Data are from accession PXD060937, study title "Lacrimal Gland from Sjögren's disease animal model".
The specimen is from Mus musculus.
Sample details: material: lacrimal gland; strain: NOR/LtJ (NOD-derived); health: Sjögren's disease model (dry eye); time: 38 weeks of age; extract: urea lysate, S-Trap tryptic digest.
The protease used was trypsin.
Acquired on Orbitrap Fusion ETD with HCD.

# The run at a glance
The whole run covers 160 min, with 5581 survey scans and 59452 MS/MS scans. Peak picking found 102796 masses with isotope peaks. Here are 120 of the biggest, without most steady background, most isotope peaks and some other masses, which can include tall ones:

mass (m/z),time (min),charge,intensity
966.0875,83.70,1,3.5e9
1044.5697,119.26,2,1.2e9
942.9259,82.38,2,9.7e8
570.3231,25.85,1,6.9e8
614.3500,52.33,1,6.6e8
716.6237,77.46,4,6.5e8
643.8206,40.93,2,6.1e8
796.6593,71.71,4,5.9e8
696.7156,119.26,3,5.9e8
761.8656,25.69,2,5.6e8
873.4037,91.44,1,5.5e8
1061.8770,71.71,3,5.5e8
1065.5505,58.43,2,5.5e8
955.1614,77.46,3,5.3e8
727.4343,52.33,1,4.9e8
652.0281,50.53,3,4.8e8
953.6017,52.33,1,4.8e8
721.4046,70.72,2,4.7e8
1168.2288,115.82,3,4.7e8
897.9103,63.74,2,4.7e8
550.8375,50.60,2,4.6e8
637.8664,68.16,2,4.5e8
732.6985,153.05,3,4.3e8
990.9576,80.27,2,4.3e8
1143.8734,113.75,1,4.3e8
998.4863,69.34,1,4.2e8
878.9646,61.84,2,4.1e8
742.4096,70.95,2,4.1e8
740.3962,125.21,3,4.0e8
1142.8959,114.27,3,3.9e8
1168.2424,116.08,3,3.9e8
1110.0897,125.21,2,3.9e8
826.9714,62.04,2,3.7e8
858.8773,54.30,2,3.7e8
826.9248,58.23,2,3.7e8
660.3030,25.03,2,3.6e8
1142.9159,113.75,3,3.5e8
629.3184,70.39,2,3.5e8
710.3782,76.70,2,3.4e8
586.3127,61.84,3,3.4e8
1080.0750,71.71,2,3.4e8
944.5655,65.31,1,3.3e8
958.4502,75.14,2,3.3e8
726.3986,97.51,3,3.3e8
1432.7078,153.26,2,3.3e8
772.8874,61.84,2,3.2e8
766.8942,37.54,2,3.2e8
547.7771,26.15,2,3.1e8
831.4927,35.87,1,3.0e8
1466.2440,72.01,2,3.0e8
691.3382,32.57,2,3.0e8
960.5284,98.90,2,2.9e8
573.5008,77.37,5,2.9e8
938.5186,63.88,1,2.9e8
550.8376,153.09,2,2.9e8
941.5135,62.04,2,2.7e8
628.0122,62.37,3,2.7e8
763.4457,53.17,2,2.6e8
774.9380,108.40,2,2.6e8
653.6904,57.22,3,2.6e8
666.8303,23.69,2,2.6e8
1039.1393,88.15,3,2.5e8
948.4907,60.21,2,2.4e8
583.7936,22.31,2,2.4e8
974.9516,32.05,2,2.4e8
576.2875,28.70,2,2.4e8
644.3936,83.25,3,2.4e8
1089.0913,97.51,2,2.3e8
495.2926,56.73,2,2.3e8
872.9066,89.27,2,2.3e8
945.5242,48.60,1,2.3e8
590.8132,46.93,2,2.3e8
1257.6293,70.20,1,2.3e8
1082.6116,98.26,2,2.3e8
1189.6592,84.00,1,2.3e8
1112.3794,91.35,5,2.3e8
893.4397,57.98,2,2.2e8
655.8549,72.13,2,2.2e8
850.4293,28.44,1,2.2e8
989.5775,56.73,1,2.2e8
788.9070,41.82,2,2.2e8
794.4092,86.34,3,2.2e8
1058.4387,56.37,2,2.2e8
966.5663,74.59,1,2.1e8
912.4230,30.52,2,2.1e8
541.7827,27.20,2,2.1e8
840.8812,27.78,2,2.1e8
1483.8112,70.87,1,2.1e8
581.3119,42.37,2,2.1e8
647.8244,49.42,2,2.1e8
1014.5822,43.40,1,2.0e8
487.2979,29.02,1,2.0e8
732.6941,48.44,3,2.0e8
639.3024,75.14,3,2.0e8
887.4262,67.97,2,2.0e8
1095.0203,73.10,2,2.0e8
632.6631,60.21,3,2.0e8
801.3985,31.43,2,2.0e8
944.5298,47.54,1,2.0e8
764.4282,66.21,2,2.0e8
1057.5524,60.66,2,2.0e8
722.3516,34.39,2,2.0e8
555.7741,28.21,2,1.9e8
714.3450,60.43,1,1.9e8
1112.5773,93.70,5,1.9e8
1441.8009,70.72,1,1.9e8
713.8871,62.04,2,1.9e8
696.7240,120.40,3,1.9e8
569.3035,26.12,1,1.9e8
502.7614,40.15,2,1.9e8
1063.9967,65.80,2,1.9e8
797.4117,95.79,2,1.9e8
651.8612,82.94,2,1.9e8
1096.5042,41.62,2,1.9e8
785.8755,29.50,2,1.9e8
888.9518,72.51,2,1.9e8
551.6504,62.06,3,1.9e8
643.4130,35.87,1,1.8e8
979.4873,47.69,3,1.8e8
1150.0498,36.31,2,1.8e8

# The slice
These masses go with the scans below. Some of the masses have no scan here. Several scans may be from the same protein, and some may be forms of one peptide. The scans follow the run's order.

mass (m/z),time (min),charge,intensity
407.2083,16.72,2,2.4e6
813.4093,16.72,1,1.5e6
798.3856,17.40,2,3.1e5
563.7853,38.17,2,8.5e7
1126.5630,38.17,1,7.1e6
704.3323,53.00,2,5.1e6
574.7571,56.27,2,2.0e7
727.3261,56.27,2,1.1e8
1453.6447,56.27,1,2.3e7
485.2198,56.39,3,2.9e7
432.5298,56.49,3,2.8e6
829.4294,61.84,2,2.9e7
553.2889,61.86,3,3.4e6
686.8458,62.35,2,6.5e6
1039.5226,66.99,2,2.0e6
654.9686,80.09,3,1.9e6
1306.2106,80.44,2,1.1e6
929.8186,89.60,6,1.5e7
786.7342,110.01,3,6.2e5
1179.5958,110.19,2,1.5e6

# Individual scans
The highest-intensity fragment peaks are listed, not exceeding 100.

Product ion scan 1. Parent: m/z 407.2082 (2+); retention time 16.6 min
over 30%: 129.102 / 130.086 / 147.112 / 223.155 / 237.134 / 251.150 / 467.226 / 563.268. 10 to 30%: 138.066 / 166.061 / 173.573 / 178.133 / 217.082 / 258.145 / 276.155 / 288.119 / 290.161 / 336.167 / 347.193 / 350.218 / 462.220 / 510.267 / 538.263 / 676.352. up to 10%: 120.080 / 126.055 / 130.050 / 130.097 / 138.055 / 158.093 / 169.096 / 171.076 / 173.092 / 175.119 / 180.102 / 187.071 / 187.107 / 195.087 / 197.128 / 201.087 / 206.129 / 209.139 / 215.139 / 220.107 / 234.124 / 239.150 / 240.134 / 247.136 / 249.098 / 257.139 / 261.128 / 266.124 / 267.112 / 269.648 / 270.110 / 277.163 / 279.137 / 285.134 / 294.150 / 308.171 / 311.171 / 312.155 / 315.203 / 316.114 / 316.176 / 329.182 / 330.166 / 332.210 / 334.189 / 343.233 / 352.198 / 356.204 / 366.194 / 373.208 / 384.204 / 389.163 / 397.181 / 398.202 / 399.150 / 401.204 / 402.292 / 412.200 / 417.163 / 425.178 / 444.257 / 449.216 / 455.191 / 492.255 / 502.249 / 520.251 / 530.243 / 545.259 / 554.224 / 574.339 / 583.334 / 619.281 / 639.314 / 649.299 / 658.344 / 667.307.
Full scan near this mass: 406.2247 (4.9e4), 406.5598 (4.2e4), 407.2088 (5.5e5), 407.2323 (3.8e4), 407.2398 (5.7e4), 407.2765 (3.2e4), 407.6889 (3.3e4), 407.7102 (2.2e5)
Interpretation: HLTDAEK
Estimated confidence: 99%
Alternative assignments: none
From: Hemoglobin subunit beta-1 (Hbb-b1, P02088) (or a close relative)
Ions assigned:
147.11,y(1)
276.16,y(2)
347.19,y(3)
462.22,y(4)
563.27,y(5)
676.35,y(6)
251.15,b(2)
352.20,b(3)
467.23,b(4)
538.26,b(5)
667.31,b(6)
129.10,y(1)-H2O
130.09,y(1)-NH3
258.15,y(2)-H2O
329.18,y(3)-H2O
330.17,y(3)-NH3
545.26,y(5)-H2O
658.34,y(6)-H2O
334.19,b(3)-H2O
449.22,b(4)-H2O
520.25,b(5)-H2O
649.30,b(6)-H2O
223.16,a(2)
510.27,a(5)
639.31,a(6)
398.20,precursor-H2O++
173.09,internal AE-CO
187.07,internal DA
197.13,internal LT-H2O
201.09,internal AE
215.14,internal LT
217.08,internal TD
270.11,internal TDA-H2O
288.12,internal TDA
316.11,internal DAE
401.20,internal LTDA
417.16,internal TDAE

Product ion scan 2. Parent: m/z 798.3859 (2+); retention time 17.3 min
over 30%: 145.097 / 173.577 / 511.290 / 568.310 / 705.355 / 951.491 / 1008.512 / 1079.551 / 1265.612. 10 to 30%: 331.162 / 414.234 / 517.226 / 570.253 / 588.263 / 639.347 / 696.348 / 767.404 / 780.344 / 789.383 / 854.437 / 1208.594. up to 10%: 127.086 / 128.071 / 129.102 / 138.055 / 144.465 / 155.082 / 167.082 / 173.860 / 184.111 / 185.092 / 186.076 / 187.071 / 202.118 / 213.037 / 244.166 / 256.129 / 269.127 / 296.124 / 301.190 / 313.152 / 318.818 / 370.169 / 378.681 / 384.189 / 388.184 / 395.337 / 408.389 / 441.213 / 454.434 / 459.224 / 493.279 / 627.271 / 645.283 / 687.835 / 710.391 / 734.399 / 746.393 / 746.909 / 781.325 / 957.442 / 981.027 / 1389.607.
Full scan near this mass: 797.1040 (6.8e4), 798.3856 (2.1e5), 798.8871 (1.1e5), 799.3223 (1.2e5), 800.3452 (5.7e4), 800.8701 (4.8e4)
Interpretation: no confident match

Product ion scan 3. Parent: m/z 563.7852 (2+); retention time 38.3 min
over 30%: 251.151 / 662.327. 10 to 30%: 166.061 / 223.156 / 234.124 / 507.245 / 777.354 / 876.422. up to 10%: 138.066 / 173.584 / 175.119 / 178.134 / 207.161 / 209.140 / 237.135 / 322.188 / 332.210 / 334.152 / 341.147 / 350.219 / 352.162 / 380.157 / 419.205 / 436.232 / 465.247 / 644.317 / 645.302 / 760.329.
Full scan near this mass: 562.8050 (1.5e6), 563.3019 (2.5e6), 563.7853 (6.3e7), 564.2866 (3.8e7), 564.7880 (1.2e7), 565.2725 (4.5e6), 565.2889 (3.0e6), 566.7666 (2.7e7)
Interpretation: LHVDPENFR
Estimated confidence: 99%
Alternative assignments: none
From: Hemoglobin subunit beta-1 (Hbb-b1, P02088) (or a close relative)
Ions assigned:
175.12,y(1)
322.19,y(2)
436.23,y(3)
662.33,y(5)
777.35,y(6)
876.42,y(7)
507.25,y(8)++
251.15,b(2)
350.22,b(3)
465.25,b(4)
419.21,y(3)-NH3
644.32,y(5)-H2O
645.30,y(5)-NH3
760.33,y(6)-NH3
332.21,b(3)-H2O
223.16,a(2)
209.14,internal HV-CO
237.14,internal HV
341.15,internal PEN
352.16,internal HVD

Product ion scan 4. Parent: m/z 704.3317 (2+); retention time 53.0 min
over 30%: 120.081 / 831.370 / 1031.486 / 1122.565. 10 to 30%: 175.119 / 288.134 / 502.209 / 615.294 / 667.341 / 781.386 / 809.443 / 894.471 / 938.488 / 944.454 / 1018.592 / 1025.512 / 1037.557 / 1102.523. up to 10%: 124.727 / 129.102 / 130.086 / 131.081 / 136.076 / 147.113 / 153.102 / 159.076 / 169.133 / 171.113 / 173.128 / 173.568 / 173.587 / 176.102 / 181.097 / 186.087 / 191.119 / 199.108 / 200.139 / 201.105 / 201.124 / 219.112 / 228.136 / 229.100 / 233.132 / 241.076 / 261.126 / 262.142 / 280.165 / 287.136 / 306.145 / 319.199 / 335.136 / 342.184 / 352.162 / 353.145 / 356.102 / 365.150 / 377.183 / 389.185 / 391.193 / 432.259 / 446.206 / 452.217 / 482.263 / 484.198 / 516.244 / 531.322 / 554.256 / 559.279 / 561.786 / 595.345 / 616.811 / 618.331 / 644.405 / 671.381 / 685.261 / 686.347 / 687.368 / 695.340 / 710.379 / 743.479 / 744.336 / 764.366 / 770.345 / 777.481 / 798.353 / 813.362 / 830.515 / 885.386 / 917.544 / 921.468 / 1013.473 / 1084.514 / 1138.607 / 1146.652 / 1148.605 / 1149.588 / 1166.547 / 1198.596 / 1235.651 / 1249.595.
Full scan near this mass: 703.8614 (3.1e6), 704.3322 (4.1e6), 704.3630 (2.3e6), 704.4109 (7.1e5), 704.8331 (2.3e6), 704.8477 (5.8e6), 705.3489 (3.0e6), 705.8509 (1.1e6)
Interpretation: GTFASLSELHCDK
Estimated confidence: 99%
Alternative assignments: none
From: Hemoglobin subunit beta-1 (Hbb-b1, P02088) (or a close relative)
Ions assigned:
147.11,y(1)
262.14,y(2)
365.15,y(3)
502.21,y(4)
615.29,y(5)
744.34,y(6)
831.37,y(7)
944.45,y(8)
1031.49,y(9)
516.24,y(9)++
1102.52,y(10)
1249.60,y(11)
159.08,b(2)
306.15,b(3)
377.18,b(4)
129.10,y(1)-H2O
130.09,y(1)-NH3
484.20,y(4)-H2O
813.36,y(7)-H2O
1013.47,y(9)-H2O
1084.51,y(10)-H2O
288.13,b(3)-H2O
446.21,b(5)-H2O
1025.51,b(10)-H2O
131.08,a(2)
356.10,internal HCD
120.08,immonium F

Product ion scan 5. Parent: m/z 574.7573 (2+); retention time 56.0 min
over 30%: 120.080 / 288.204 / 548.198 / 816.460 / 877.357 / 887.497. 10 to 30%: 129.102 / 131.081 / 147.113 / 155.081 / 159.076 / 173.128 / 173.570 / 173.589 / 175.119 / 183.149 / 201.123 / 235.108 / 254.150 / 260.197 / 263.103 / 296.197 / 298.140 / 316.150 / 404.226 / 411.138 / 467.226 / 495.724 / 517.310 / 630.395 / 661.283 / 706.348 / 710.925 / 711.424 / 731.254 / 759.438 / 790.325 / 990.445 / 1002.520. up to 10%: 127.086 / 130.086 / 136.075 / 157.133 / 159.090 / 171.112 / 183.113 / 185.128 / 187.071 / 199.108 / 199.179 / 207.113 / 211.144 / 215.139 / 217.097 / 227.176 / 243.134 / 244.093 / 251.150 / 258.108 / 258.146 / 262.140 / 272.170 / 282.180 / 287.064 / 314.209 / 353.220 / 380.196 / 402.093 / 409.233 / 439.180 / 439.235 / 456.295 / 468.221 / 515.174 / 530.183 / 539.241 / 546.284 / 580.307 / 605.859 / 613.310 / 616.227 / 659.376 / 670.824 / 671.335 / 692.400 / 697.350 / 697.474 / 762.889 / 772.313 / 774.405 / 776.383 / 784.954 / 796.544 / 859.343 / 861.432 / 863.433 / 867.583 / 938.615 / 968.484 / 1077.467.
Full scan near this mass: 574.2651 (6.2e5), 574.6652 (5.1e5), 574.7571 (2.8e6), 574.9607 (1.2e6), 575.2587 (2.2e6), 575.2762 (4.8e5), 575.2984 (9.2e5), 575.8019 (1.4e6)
Against scan 4, this peptide measures about 259.15 Da lighter. The peaks in common include that scan's y(1) and y(2). Shifted by that mass: that scan's y(11) to 990.45 (y(8) here).
Interpretation: ASLSELHC[Methylthio]DK
Estimated confidence: 99%
Alternative assignments: none
From: Hemoglobin subunit beta-1 (Hbb-b1, P02088) (or a close relative)
Ions assigned:
147.11,y(1)
262.14,y(2)
411.14,y(3)
548.20,y(4)
661.28,y(5)
790.33,y(6)
877.36,y(7)
439.18,y(7)++
990.45,y(8)
495.72,y(8)++
1077.47,y(9)
539.24,y(9)++
159.08,b(2)
129.10,y(1)-H2O
130.09,y(1)-NH3
530.18,y(4)-H2O
772.31,y(6)-H2O
859.34,y(7)-H2O
254.15,b(3)-H2O
131.08,a(2)
380.20,internal ELH
402.09,internal HC[Methylthio]D
467.23,internal SELH
515.17,internal LHC[Methylthio]D

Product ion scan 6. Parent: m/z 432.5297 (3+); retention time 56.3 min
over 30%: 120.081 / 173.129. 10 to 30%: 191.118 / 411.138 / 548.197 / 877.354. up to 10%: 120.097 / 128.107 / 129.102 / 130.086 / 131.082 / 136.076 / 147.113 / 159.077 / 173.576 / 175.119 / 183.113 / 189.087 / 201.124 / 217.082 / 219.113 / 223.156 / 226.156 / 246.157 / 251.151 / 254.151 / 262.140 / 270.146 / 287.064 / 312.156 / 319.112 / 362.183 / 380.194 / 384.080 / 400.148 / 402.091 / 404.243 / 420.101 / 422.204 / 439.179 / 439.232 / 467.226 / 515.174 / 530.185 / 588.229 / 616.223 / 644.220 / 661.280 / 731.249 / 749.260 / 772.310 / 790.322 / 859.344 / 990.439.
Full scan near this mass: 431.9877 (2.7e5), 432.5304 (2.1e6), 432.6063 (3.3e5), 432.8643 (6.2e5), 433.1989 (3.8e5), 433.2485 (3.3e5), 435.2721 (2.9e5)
Against scan 4, this peptide measures about 112.08 Da lighter. The peaks in common include scan 4's y(1) and y(2). Shifted by that mass: scan 4's y(10) to 990.44 (y(8) here).
Interpretation: FASLSELHC[Methylthio]DK
Estimated confidence: 99%
Alternative assignments: none
From: Hemoglobin subunit beta-1 (Hbb-b1, P02088) (or a close relative)
Ions assigned:
147.11,y(1)
262.14,y(2)
411.14,y(3)
548.20,y(4)
661.28,y(5)
790.32,y(6)
877.35,y(7)
439.18,y(7)++
990.44,y(8)
219.11,b(2)
129.10,y(1)-H2O
130.09,y(1)-NH3
530.19,y(4)-H2O
772.31,y(6)-H2O
859.34,y(7)-H2O
191.12,a(2)
131.08,internal AS-CO
159.08,internal AS
173.13,internal SL-CO
183.11,internal SL-H2O
189.09,internal SE-CO
201.12,internal SL
217.08,internal SE
223.16,internal LH-CO
251.15,internal LH
287.06,internal HC[Methylthio]
362.18,internal ELH-H2O
380.19,internal ELH
400.15,internal LHC[Methylthio]
402.09,internal HC[Methylthio]D
467.23,internal SELH
515.17,internal LHC[Methylthio]D
120.08,immonium F

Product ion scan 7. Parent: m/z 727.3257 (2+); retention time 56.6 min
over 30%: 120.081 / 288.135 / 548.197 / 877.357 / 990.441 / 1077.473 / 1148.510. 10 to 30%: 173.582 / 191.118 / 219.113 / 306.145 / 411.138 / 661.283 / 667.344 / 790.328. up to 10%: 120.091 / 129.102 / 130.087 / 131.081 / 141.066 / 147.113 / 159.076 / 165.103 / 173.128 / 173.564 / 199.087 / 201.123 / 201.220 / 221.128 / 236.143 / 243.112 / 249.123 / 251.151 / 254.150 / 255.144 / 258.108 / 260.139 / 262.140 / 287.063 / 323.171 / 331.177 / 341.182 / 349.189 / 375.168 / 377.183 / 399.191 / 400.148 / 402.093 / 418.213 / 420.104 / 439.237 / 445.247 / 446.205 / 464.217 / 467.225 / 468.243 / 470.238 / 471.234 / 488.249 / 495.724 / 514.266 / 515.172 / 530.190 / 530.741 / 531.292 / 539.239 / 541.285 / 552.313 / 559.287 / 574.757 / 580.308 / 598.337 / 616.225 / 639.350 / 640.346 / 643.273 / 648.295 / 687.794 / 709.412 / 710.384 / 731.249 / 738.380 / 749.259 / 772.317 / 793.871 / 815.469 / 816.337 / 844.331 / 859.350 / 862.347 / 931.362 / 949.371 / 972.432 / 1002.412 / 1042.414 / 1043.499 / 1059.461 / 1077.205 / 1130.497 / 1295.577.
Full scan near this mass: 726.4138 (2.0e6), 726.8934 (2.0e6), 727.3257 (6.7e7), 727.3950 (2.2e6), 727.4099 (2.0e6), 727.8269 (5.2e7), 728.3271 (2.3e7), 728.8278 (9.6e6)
Relative to scan 4, this peptide measures about 45.99 Da heavier. The peaks in common include scan 4's b(2), b(3), b(4), y(1) and y(2). Shifted by that mass: scan 4's y(3) to 411.14, y(4) to 548.20, y(5) to 661.28, y(6) to 790.33, y(7) to 877.36.
Interpretation: GTFASLSELHC[Methylthio]DK
Estimated confidence: 99%
Alternative assignments: none
From: Hemoglobin subunit beta-1 (Hbb-b1, P02088) (or a close relative)
Ions assigned:
147.11,y(1)
262.14,y(2)
411.14,y(3)
548.20,y(4)
661.28,y(5)
790.33,y(6)
877.36,y(7)
990.44,y(8)
495.72,y(8)++
1077.47,y(9)
539.24,y(9)++
1148.51,y(10)
574.76,y(10)++
1295.58,y(11)
648.30,y(11)++
159.08,b(2)
306.15,b(3)
377.18,b(4)
464.22,b(5)
129.10,y(1)-H2O
130.09,y(1)-NH3
530.19,y(4)-H2O
643.27,y(5)-H2O
772.32,y(6)-H2O
859.35,y(7)-H2O
972.43,y(8)-H2O
1059.46,y(9)-H2O
1130.50,y(10)-H2O
141.07,b(2)-H2O
288.14,b(3)-H2O
446.21,b(5)-H2O
559.29,b(6)-H2O
131.08,a(2)
349.19,a(4)
173.13,internal SL-CO
191.12,internal FA-CO
201.12,internal SL
219.11,internal FA
221.13,internal TF-CO
249.12,internal TF
251.15,internal LH
287.06,internal HC[Methylthio]
400.15,internal LHC[Methylthio]
402.09,internal HC[Methylthio]D
467.23,internal SELH
515.17,internal LHC[Methylthio]D
120.08,immonium F

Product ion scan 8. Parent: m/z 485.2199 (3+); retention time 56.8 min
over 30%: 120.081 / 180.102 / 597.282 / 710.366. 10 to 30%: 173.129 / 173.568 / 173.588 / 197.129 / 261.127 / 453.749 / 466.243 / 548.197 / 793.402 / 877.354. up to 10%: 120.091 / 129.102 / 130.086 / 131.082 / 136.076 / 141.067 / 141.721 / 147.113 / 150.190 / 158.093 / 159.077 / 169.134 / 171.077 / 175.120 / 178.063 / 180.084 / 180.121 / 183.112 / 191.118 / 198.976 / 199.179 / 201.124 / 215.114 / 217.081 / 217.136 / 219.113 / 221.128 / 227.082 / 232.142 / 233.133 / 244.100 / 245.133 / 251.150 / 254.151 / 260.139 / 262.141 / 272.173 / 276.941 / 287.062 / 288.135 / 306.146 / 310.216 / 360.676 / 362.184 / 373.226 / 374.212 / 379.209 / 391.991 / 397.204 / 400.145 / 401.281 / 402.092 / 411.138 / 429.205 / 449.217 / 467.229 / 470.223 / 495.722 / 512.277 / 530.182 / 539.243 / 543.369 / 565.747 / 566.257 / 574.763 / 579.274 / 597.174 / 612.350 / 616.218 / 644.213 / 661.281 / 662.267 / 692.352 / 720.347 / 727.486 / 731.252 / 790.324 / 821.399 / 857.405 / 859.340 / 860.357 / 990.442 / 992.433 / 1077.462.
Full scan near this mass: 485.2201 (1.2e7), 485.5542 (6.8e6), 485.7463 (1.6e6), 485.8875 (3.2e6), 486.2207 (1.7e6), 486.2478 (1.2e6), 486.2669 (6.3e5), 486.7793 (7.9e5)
The same neutral mass as scan 7, at another charge and at about the same time. Recurring here: scan 7's y(4), y(5), y(6), y(7), y(8), y(8)++, y(9)++ and y(10)++.
Interpretation: GTFASLSELHC[Methylthio]DK
Estimated confidence: 99%
Alternative assignments: none
From: Hemoglobin subunit beta-1 (Hbb-b1, P02088) (or a close relative)
Ions assigned:
147.11,y(1)
262.14,y(2)
411.14,y(3)
548.20,y(4)
661.28,y(5)
790.32,y(6)
877.35,y(7)
990.44,y(8)
495.72,y(8)++
539.24,y(9)++
574.76,y(10)++
159.08,b(2)
306.15,b(3)
129.10,y(1)-H2O
130.09,y(1)-NH3
530.18,y(4)-H2O
859.34,y(7)-H2O
141.07,b(2)-H2O
288.14,b(3)-H2O
131.08,a(2)
400.15,internal LHC[Methylthio]
402.09,internal HC[Methylthio]D
467.23,internal SELH
120.08,immonium F

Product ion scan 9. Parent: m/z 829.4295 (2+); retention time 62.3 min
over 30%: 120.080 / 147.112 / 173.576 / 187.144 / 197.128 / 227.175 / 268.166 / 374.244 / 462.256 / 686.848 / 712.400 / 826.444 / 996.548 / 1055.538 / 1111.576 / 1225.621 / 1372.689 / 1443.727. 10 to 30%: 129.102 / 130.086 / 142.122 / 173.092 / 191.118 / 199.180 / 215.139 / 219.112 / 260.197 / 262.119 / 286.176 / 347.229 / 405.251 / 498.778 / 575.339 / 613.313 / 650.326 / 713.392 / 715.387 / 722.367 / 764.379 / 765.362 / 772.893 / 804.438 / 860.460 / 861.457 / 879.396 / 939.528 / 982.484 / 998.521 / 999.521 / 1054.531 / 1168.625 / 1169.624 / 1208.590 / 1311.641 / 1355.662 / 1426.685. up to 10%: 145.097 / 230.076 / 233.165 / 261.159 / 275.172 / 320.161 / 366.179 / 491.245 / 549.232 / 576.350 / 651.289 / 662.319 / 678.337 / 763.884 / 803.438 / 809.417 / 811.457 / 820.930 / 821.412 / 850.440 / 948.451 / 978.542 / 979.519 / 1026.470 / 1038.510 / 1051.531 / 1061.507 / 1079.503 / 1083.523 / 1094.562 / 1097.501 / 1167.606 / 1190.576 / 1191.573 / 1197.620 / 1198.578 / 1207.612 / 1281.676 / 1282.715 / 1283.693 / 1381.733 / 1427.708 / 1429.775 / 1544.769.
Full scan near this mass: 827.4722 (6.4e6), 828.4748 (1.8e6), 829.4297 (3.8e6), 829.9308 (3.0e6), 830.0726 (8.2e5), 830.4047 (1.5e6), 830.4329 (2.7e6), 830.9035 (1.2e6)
Interpretation: ITAFNDGLNHLDSLK
Estimated confidence: 99%
Alternative assignments: none
From: Hemoglobin subunit beta-1 (Hbb-b1, P02088) (or a close relative)
Ions assigned:
147.11,y(1)
260.20,y(2)
347.23,y(3)
462.26,y(4)
575.34,y(5)
712.40,y(6)
826.44,y(7)
939.53,y(8)
996.55,y(9)
498.78,y(9)++
1111.58,y(10)
1225.62,y(11)
613.31,y(11)++
1372.69,y(12)
686.85,y(12)++
1443.73,y(13)
722.37,y(13)++
1544.77,y(14)
772.89,y(14)++
215.14,b(2)
286.18,b(3)
662.32,b(6)
1083.52,b(10)
1311.64,b(12)
129.10,y(1)-H2O
130.09,y(1)-NH3
809.42,y(7)-NH3
978.54,y(9)-H2O
979.52,y(9)-NH3
1207.61,y(11)-H2O
1208.59,y(11)-NH3
1355.66,y(12)-NH3
678.34,y(12)-NH3++
763.88,y(14)-H2O++
764.38,y(14)-NH3++
197.13,b(2)-H2O
268.17,b(3)-H2O
187.14,a(2)
145.10,internal TA-CO
173.09,internal TA
191.12,internal AF-CO
219.11,internal AF
230.08,internal ND
262.12,internal FN
320.16,internal TAF
366.18,internal HLD
120.08,immonium F

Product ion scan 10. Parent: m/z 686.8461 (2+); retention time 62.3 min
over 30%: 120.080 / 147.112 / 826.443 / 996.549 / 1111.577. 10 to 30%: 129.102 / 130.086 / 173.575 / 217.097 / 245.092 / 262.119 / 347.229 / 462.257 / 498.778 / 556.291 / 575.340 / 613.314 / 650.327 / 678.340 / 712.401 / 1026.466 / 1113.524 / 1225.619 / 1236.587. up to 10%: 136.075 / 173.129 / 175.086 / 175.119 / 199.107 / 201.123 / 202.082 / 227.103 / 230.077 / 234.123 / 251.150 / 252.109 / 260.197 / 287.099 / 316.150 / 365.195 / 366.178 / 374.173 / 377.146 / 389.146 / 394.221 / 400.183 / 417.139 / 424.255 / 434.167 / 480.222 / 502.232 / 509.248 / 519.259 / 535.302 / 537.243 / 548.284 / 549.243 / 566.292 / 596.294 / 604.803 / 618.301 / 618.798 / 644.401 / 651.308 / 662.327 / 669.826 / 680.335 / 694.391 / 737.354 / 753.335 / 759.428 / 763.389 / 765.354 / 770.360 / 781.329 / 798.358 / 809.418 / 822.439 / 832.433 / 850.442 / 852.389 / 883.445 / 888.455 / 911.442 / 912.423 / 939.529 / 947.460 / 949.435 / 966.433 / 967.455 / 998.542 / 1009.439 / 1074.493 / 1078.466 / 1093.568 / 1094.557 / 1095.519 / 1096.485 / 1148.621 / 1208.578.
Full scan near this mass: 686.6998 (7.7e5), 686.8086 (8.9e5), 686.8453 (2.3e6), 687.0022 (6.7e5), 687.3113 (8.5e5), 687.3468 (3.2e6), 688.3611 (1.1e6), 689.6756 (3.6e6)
Compared with scan 9, this peptide measures about 285.17 Da lighter. Shared peaks include that scan's y(6), y(7), y(8), y(9), y(9)++, y(10), y(11) and y(11)++. Moved by the same mass: scan 9's b(6) to 377.15 (b(3) here), b(10) to 798.36 (b(7) here), b(12) to 1026.47 (b(9) here).
Interpretation: FNDGLNHLDSLK
Estimated confidence: 99%
Alternative assignments: none
From: Hemoglobin subunit beta-1 (Hbb-b1, P02088) (or a close relative)
Ions assigned:
147.11,y(1)
260.20,y(2)
347.23,y(3)
462.26,y(4)
575.34,y(5)
712.40,y(6)
826.44,y(7)
939.53,y(8)
996.55,y(9)
498.78,y(9)++
1111.58,y(10)
556.29,y(10)++
1225.62,y(11)
613.31,y(11)++
262.12,b(2)
377.15,b(3)
434.17,b(4)
798.36,b(7)
911.44,b(8)
1026.47,b(9)
129.10,y(1)-H2O
130.09,y(1)-NH3
694.39,y(6)-H2O
809.42,y(7)-NH3
1093.57,y(10)-H2O
1094.56,y(10)-NH3
604.80,y(11)-NH3++
245.09,b(2)-NH3
417.14,b(4)-NH3
781.33,b(7)-NH3
1009.44,b(9)-NH3
1208.58,b(11)-H2O
234.12,a(2)
770.36,a(7)
883.45,a(8)
678.34,precursor-NH3++
173.13,internal SL-CO
201.12,internal SL
202.08,internal ND-CO
230.08,internal ND
251.15,internal HL
252.11,internal NH
287.10,internal NDG
316.15,internal LDS
365.20,internal LNH
366.18,internal HLD
400.18,internal NDGL
480.22,internal NHLD
120.08,immonium F

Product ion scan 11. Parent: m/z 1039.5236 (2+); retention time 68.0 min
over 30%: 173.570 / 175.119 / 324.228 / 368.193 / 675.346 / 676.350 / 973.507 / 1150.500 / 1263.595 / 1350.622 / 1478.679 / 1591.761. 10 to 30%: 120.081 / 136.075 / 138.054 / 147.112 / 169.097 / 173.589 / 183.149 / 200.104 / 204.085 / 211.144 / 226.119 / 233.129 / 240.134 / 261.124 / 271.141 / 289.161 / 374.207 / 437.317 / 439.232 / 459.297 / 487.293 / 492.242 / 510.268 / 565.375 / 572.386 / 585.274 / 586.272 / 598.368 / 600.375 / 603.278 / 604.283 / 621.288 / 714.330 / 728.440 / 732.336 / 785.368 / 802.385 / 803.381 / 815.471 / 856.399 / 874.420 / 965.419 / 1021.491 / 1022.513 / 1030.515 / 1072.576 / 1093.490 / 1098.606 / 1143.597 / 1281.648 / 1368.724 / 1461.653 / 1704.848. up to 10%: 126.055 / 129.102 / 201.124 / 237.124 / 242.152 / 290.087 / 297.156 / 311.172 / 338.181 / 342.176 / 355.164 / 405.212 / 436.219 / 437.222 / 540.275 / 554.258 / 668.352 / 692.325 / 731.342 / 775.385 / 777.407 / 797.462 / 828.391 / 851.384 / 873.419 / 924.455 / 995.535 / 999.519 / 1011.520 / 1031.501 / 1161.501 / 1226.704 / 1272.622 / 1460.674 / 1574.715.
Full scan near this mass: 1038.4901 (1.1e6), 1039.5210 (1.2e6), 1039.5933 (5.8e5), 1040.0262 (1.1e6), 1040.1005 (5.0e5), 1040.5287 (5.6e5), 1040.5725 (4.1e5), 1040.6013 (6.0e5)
Interpretation: YPLLLQSIGQNTEESTER
Estimated confidence: 99%
Alternative assignments: none
From: Rho guanine nucleotide exchange factor 1 (Arhgef1, Q61210)
Ions assigned:
175.12,y(1)
405.21,y(3)
492.24,y(4)
621.29,y(5)
851.38,y(7)
965.42,y(8)
1093.49,y(9)
1150.50,y(10)
1263.60,y(11)
1350.62,y(12)
1478.68,y(13)
1591.76,y(14)
1704.85,y(15)
261.12,b(2)
374.21,b(3)
487.29,b(4)
600.38,b(5)
728.44,b(6)
815.47,b(7)
603.28,y(5)-H2O
1460.67,y(13)-H2O
1461.65,y(13)-NH3
1574.72,y(14)-NH3
797.46,b(7)-H2O
233.13,a(2)
459.30,a(4)
572.39,a(5)
1030.52,precursor-H2O++
324.23,internal PLL
437.32,internal PLLL
565.38,internal PLLLQ
136.08,immonium Y

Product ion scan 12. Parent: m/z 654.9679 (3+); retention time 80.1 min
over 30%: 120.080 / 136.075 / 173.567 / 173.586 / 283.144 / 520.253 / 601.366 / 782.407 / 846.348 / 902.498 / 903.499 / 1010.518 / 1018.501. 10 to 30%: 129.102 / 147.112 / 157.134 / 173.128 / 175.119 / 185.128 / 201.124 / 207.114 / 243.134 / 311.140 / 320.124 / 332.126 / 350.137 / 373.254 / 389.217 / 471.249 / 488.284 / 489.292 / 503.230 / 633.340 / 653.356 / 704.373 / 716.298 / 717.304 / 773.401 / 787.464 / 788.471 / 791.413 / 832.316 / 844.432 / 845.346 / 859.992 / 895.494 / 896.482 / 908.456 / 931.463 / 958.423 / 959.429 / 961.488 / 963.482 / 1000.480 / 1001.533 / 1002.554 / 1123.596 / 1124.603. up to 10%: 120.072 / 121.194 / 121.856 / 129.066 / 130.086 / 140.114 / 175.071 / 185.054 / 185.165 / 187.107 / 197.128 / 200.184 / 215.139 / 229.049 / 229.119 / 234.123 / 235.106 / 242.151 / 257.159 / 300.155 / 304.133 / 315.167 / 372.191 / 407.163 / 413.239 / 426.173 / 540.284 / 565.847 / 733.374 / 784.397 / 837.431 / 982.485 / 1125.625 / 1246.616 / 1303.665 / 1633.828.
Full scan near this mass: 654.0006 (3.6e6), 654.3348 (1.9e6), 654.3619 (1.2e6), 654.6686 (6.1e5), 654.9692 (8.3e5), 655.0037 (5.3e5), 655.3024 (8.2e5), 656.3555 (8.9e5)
Interpretation: YFDSFGDLSSAS[Dehydrated]AIMGNAK
Estimated confidence: 50%
Alternative assignments: YFDSFGDLSS[Dehydrated]ASAIMGNAK - 30%
The peaks do not settle the modification site.
From: Hemoglobin subunit beta-1 (Hbb-b1, P02088) (or a close relative), if the peptide is right
Ions assigned for the leading candidate:
147.11,y(1)
389.22,y(4)
520.25,y(5)
633.34,y(6)
704.37,y(7)
773.40,y(8)
844.43,y(9)
931.46,y(10)
1018.50,y(11)
1246.62,y(13)
311.14,b(2)
426.17,b(3)
832.32,b(7)
129.10,y(1)-H2O
130.09,y(1)-NH3
201.12,y(2)-NH3
315.17,y(3)-NH3
372.19,y(4)-NH3
503.23,y(5)-NH3
1000.48,y(11)-H2O
283.14,a(2)
320.12,internal FGD
332.13,internal FDS-H2O
350.14,internal FDS
120.08,immonium F
136.08,immonium Y

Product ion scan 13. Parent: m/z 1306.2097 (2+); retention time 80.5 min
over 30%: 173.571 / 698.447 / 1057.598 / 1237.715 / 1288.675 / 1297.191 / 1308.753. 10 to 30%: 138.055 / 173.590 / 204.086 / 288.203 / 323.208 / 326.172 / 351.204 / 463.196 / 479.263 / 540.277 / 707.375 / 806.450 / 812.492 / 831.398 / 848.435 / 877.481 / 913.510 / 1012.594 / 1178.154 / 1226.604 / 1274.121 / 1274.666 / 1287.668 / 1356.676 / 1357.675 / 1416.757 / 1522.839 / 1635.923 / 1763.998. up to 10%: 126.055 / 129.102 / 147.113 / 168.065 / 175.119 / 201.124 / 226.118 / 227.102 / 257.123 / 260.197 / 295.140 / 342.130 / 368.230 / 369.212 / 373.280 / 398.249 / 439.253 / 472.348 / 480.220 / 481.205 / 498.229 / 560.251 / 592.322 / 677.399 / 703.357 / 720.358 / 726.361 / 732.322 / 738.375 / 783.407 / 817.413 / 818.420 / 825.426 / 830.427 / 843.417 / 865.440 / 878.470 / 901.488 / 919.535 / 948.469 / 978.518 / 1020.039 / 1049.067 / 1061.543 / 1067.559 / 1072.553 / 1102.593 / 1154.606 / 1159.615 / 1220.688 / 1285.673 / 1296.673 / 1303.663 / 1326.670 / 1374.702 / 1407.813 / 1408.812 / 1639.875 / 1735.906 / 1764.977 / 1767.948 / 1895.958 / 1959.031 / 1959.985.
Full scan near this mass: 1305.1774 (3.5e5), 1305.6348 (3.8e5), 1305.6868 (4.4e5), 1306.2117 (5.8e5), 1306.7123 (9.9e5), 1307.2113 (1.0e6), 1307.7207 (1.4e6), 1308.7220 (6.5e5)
Interpretation: QQGPSPPGVQLDVAPQSLNPEVLLK
Estimated confidence: 99%
Alternative assignments: none
From: Bcl-2-like protein 13 (Bcl2l13, P59017)
Ions assigned:
147.11,y(1)
260.20,y(2)
373.28,y(3)
472.35,y(4)
698.45,y(6)
812.49,y(7)
1012.59,y(9)
1237.72,y(11)
1308.75,y(12)
1407.81,y(13)
1522.84,y(14)
1635.92,y(15)
1764.00,y(16)
1057.60,y(20)++
1178.15,y(23)++
257.12,b(2)
498.23,b(5)
848.44,b(9)
1303.66,b(13)
1374.70,b(14)
129.10,y(1)-H2O
1220.69,y(11)-NH3
1049.07,y(20)-NH3++
480.22,b(5)-H2O
481.21,b(5)-NH3
732.32,b(8)-NH3
830.43,b(9)-H2O
831.40,b(9)-NH3
1072.55,b(11)-NH3
1285.67,b(13)-H2O
1356.68,b(14)-H2O
1357.68,b(14)-NH3
1895.96,b(19)-H2O
1297.19,precursor-H2O++
201.12,internal SL
226.12,internal PQ
227.10,internal PE
326.17,internal PEV
351.20,internal PPGV
439.25,internal PEVL
479.26,internal PPGVQ
540.28,internal PQSLN
1408.81,y(13) 13C

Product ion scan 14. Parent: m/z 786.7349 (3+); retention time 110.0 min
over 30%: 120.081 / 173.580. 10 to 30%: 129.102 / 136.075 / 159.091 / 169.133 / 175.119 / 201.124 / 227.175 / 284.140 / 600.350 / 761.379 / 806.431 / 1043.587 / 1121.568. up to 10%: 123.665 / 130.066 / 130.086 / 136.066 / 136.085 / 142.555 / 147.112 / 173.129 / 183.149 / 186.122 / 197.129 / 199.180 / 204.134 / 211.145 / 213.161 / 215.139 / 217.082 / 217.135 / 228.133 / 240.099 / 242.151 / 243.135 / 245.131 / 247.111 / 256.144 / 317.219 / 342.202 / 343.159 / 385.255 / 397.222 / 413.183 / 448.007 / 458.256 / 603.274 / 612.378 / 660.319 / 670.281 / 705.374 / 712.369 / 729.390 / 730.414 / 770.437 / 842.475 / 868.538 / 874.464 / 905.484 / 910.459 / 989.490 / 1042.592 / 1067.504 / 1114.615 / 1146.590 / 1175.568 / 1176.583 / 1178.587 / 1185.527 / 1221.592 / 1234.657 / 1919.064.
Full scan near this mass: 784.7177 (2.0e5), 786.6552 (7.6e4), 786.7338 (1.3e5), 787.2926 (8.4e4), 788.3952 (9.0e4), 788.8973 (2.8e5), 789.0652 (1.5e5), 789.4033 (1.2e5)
Interpretation: LMGMTPWEQELSLLEPWIGK
Estimated confidence: 90%
Alternative assignments: none
From: Rho guanine nucleotide exchange factor 1 (Arhgef1, Q61210)
Ions assigned:
147.11,y(1)
204.13,y(2)
317.22,y(3)
600.35,y(5)
729.39,y(6)
842.48,y(7)
1042.59,y(9)
245.13,b(2)
129.10,y(1)-H2O
130.09,y(1)-NH3
186.12,y(2)-H2O
712.37,y(6)-NH3
284.14,b(3)-H2O
217.14,a(2)
159.09,immonium W
1043.59,y(9) 13C

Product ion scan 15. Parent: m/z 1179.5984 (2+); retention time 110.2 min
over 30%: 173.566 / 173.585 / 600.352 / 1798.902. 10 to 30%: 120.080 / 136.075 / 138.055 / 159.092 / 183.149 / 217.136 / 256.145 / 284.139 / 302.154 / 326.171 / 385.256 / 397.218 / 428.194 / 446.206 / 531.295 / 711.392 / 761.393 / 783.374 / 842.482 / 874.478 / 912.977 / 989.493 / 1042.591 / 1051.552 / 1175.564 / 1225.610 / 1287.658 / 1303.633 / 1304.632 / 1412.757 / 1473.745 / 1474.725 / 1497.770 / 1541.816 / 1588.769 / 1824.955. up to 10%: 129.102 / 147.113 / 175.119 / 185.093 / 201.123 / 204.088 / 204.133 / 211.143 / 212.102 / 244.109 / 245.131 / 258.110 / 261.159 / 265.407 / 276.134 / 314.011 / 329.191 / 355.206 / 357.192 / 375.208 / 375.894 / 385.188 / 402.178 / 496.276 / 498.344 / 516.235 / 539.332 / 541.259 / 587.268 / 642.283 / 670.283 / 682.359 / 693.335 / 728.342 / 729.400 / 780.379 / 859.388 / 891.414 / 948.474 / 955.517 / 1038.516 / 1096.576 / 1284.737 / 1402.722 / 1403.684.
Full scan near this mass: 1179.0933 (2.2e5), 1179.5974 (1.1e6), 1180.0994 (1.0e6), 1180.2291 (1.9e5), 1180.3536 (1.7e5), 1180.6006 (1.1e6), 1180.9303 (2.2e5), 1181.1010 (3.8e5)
Same neutral mass as scan 14, in a different charge state and at about the same time. The peaks in common include scan 14's b(2), y(1), y(2), y(5), y(6), y(7) and y(9).
Interpretation: LMGMTPWEQELSLLEPWIGK
Estimated confidence: 99%
Alternative assignments: none
From: Rho guanine nucleotide exchange factor 1 (Arhgef1, Q61210)
Ions assigned:
147.11,y(1)
204.13,y(2)
600.35,y(5)
729.40,y(6)
842.48,y(7)
1042.59,y(9)
1284.74,y(11)
1412.76,y(12)
1541.82,y(13)
1824.96,y(15)
912.98,y(15)++
245.13,b(2)
302.15,b(3)
129.10,y(1)-H2O
711.39,y(6)-H2O
284.14,b(3)-H2O
516.24,b(5)-H2O
217.14,a(2)
357.19,internal WIG
385.19,internal TPW
670.28,internal PWEQE
159.09,immonium W

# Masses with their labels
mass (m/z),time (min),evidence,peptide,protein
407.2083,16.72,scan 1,HLTDAEK,Hbb-b1 (or a close relative)
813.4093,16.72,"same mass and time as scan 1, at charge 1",HLTDAEK,Hbb-b1 (or a close relative)
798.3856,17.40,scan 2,no label,-
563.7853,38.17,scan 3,LHVDPENFR,Hbb-b1 (or a close relative)
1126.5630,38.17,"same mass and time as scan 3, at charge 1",LHVDPENFR,Hbb-b1 (or a close relative)
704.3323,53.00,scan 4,GTFASLSELHCDK,Hbb-b1 (or a close relative)
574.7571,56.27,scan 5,ASLSELHC[Methylthio]DK,Hbb-b1 (or a close relative)
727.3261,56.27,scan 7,GTFASLSELHC[Methylthio]DK,Hbb-b1 (or a close relative)
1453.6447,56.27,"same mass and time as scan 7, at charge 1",GTFASLSELHC[Methylthio]DK,Hbb-b1 (or a close relative)
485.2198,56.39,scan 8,GTFASLSELHC[Methylthio]DK,Hbb-b1 (or a close relative)
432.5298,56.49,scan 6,FASLSELHC[Methylthio]DK,Hbb-b1 (or a close relative)
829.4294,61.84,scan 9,ITAFNDGLNHLDSLK,Hbb-b1 (or a close relative)
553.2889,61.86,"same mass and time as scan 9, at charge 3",ITAFNDGLNHLDSLK,Hbb-b1 (or a close relative)
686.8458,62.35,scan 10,FNDGLNHLDSLK,Hbb-b1 (or a close relative)
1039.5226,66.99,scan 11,YPLLLQSIGQNTEESTER,Arhgef1
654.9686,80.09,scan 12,YFDSFGDLSSAS[Dehydrated]AIMGNAK (uncertain),"Hbb-b1 (or a close relative), if the peptide is right"
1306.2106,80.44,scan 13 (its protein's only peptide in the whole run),QQGPSPPGVQLDVAPQSLNPEVLLK,Bcl2l13 (rests on one peptide)
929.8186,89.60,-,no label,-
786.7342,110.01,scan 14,LMGMTPWEQELSLLEPWIGK,Arhgef1
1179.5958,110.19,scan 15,LMGMTPWEQELSLLEPWIGK,Arhgef1

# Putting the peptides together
- Scans 1, 3, 4, 5, 6, 7, 8, 9 and 10: 7 peptides of Hemoglobin subunit beta-1 (Hbb-b1, P02088). These scans cover residues 3-9 and 69-105 of its 147 residues. 5 of the peptides could also come from a close relative. Scan 12 may belong here too.
- Scans 11, 14 and 15: 2 peptides of Rho guanine nucleotide exchange factor 1 (Arhgef1, Q61210). These scans cover residues 160-179 and 567-584 of its 920 residues.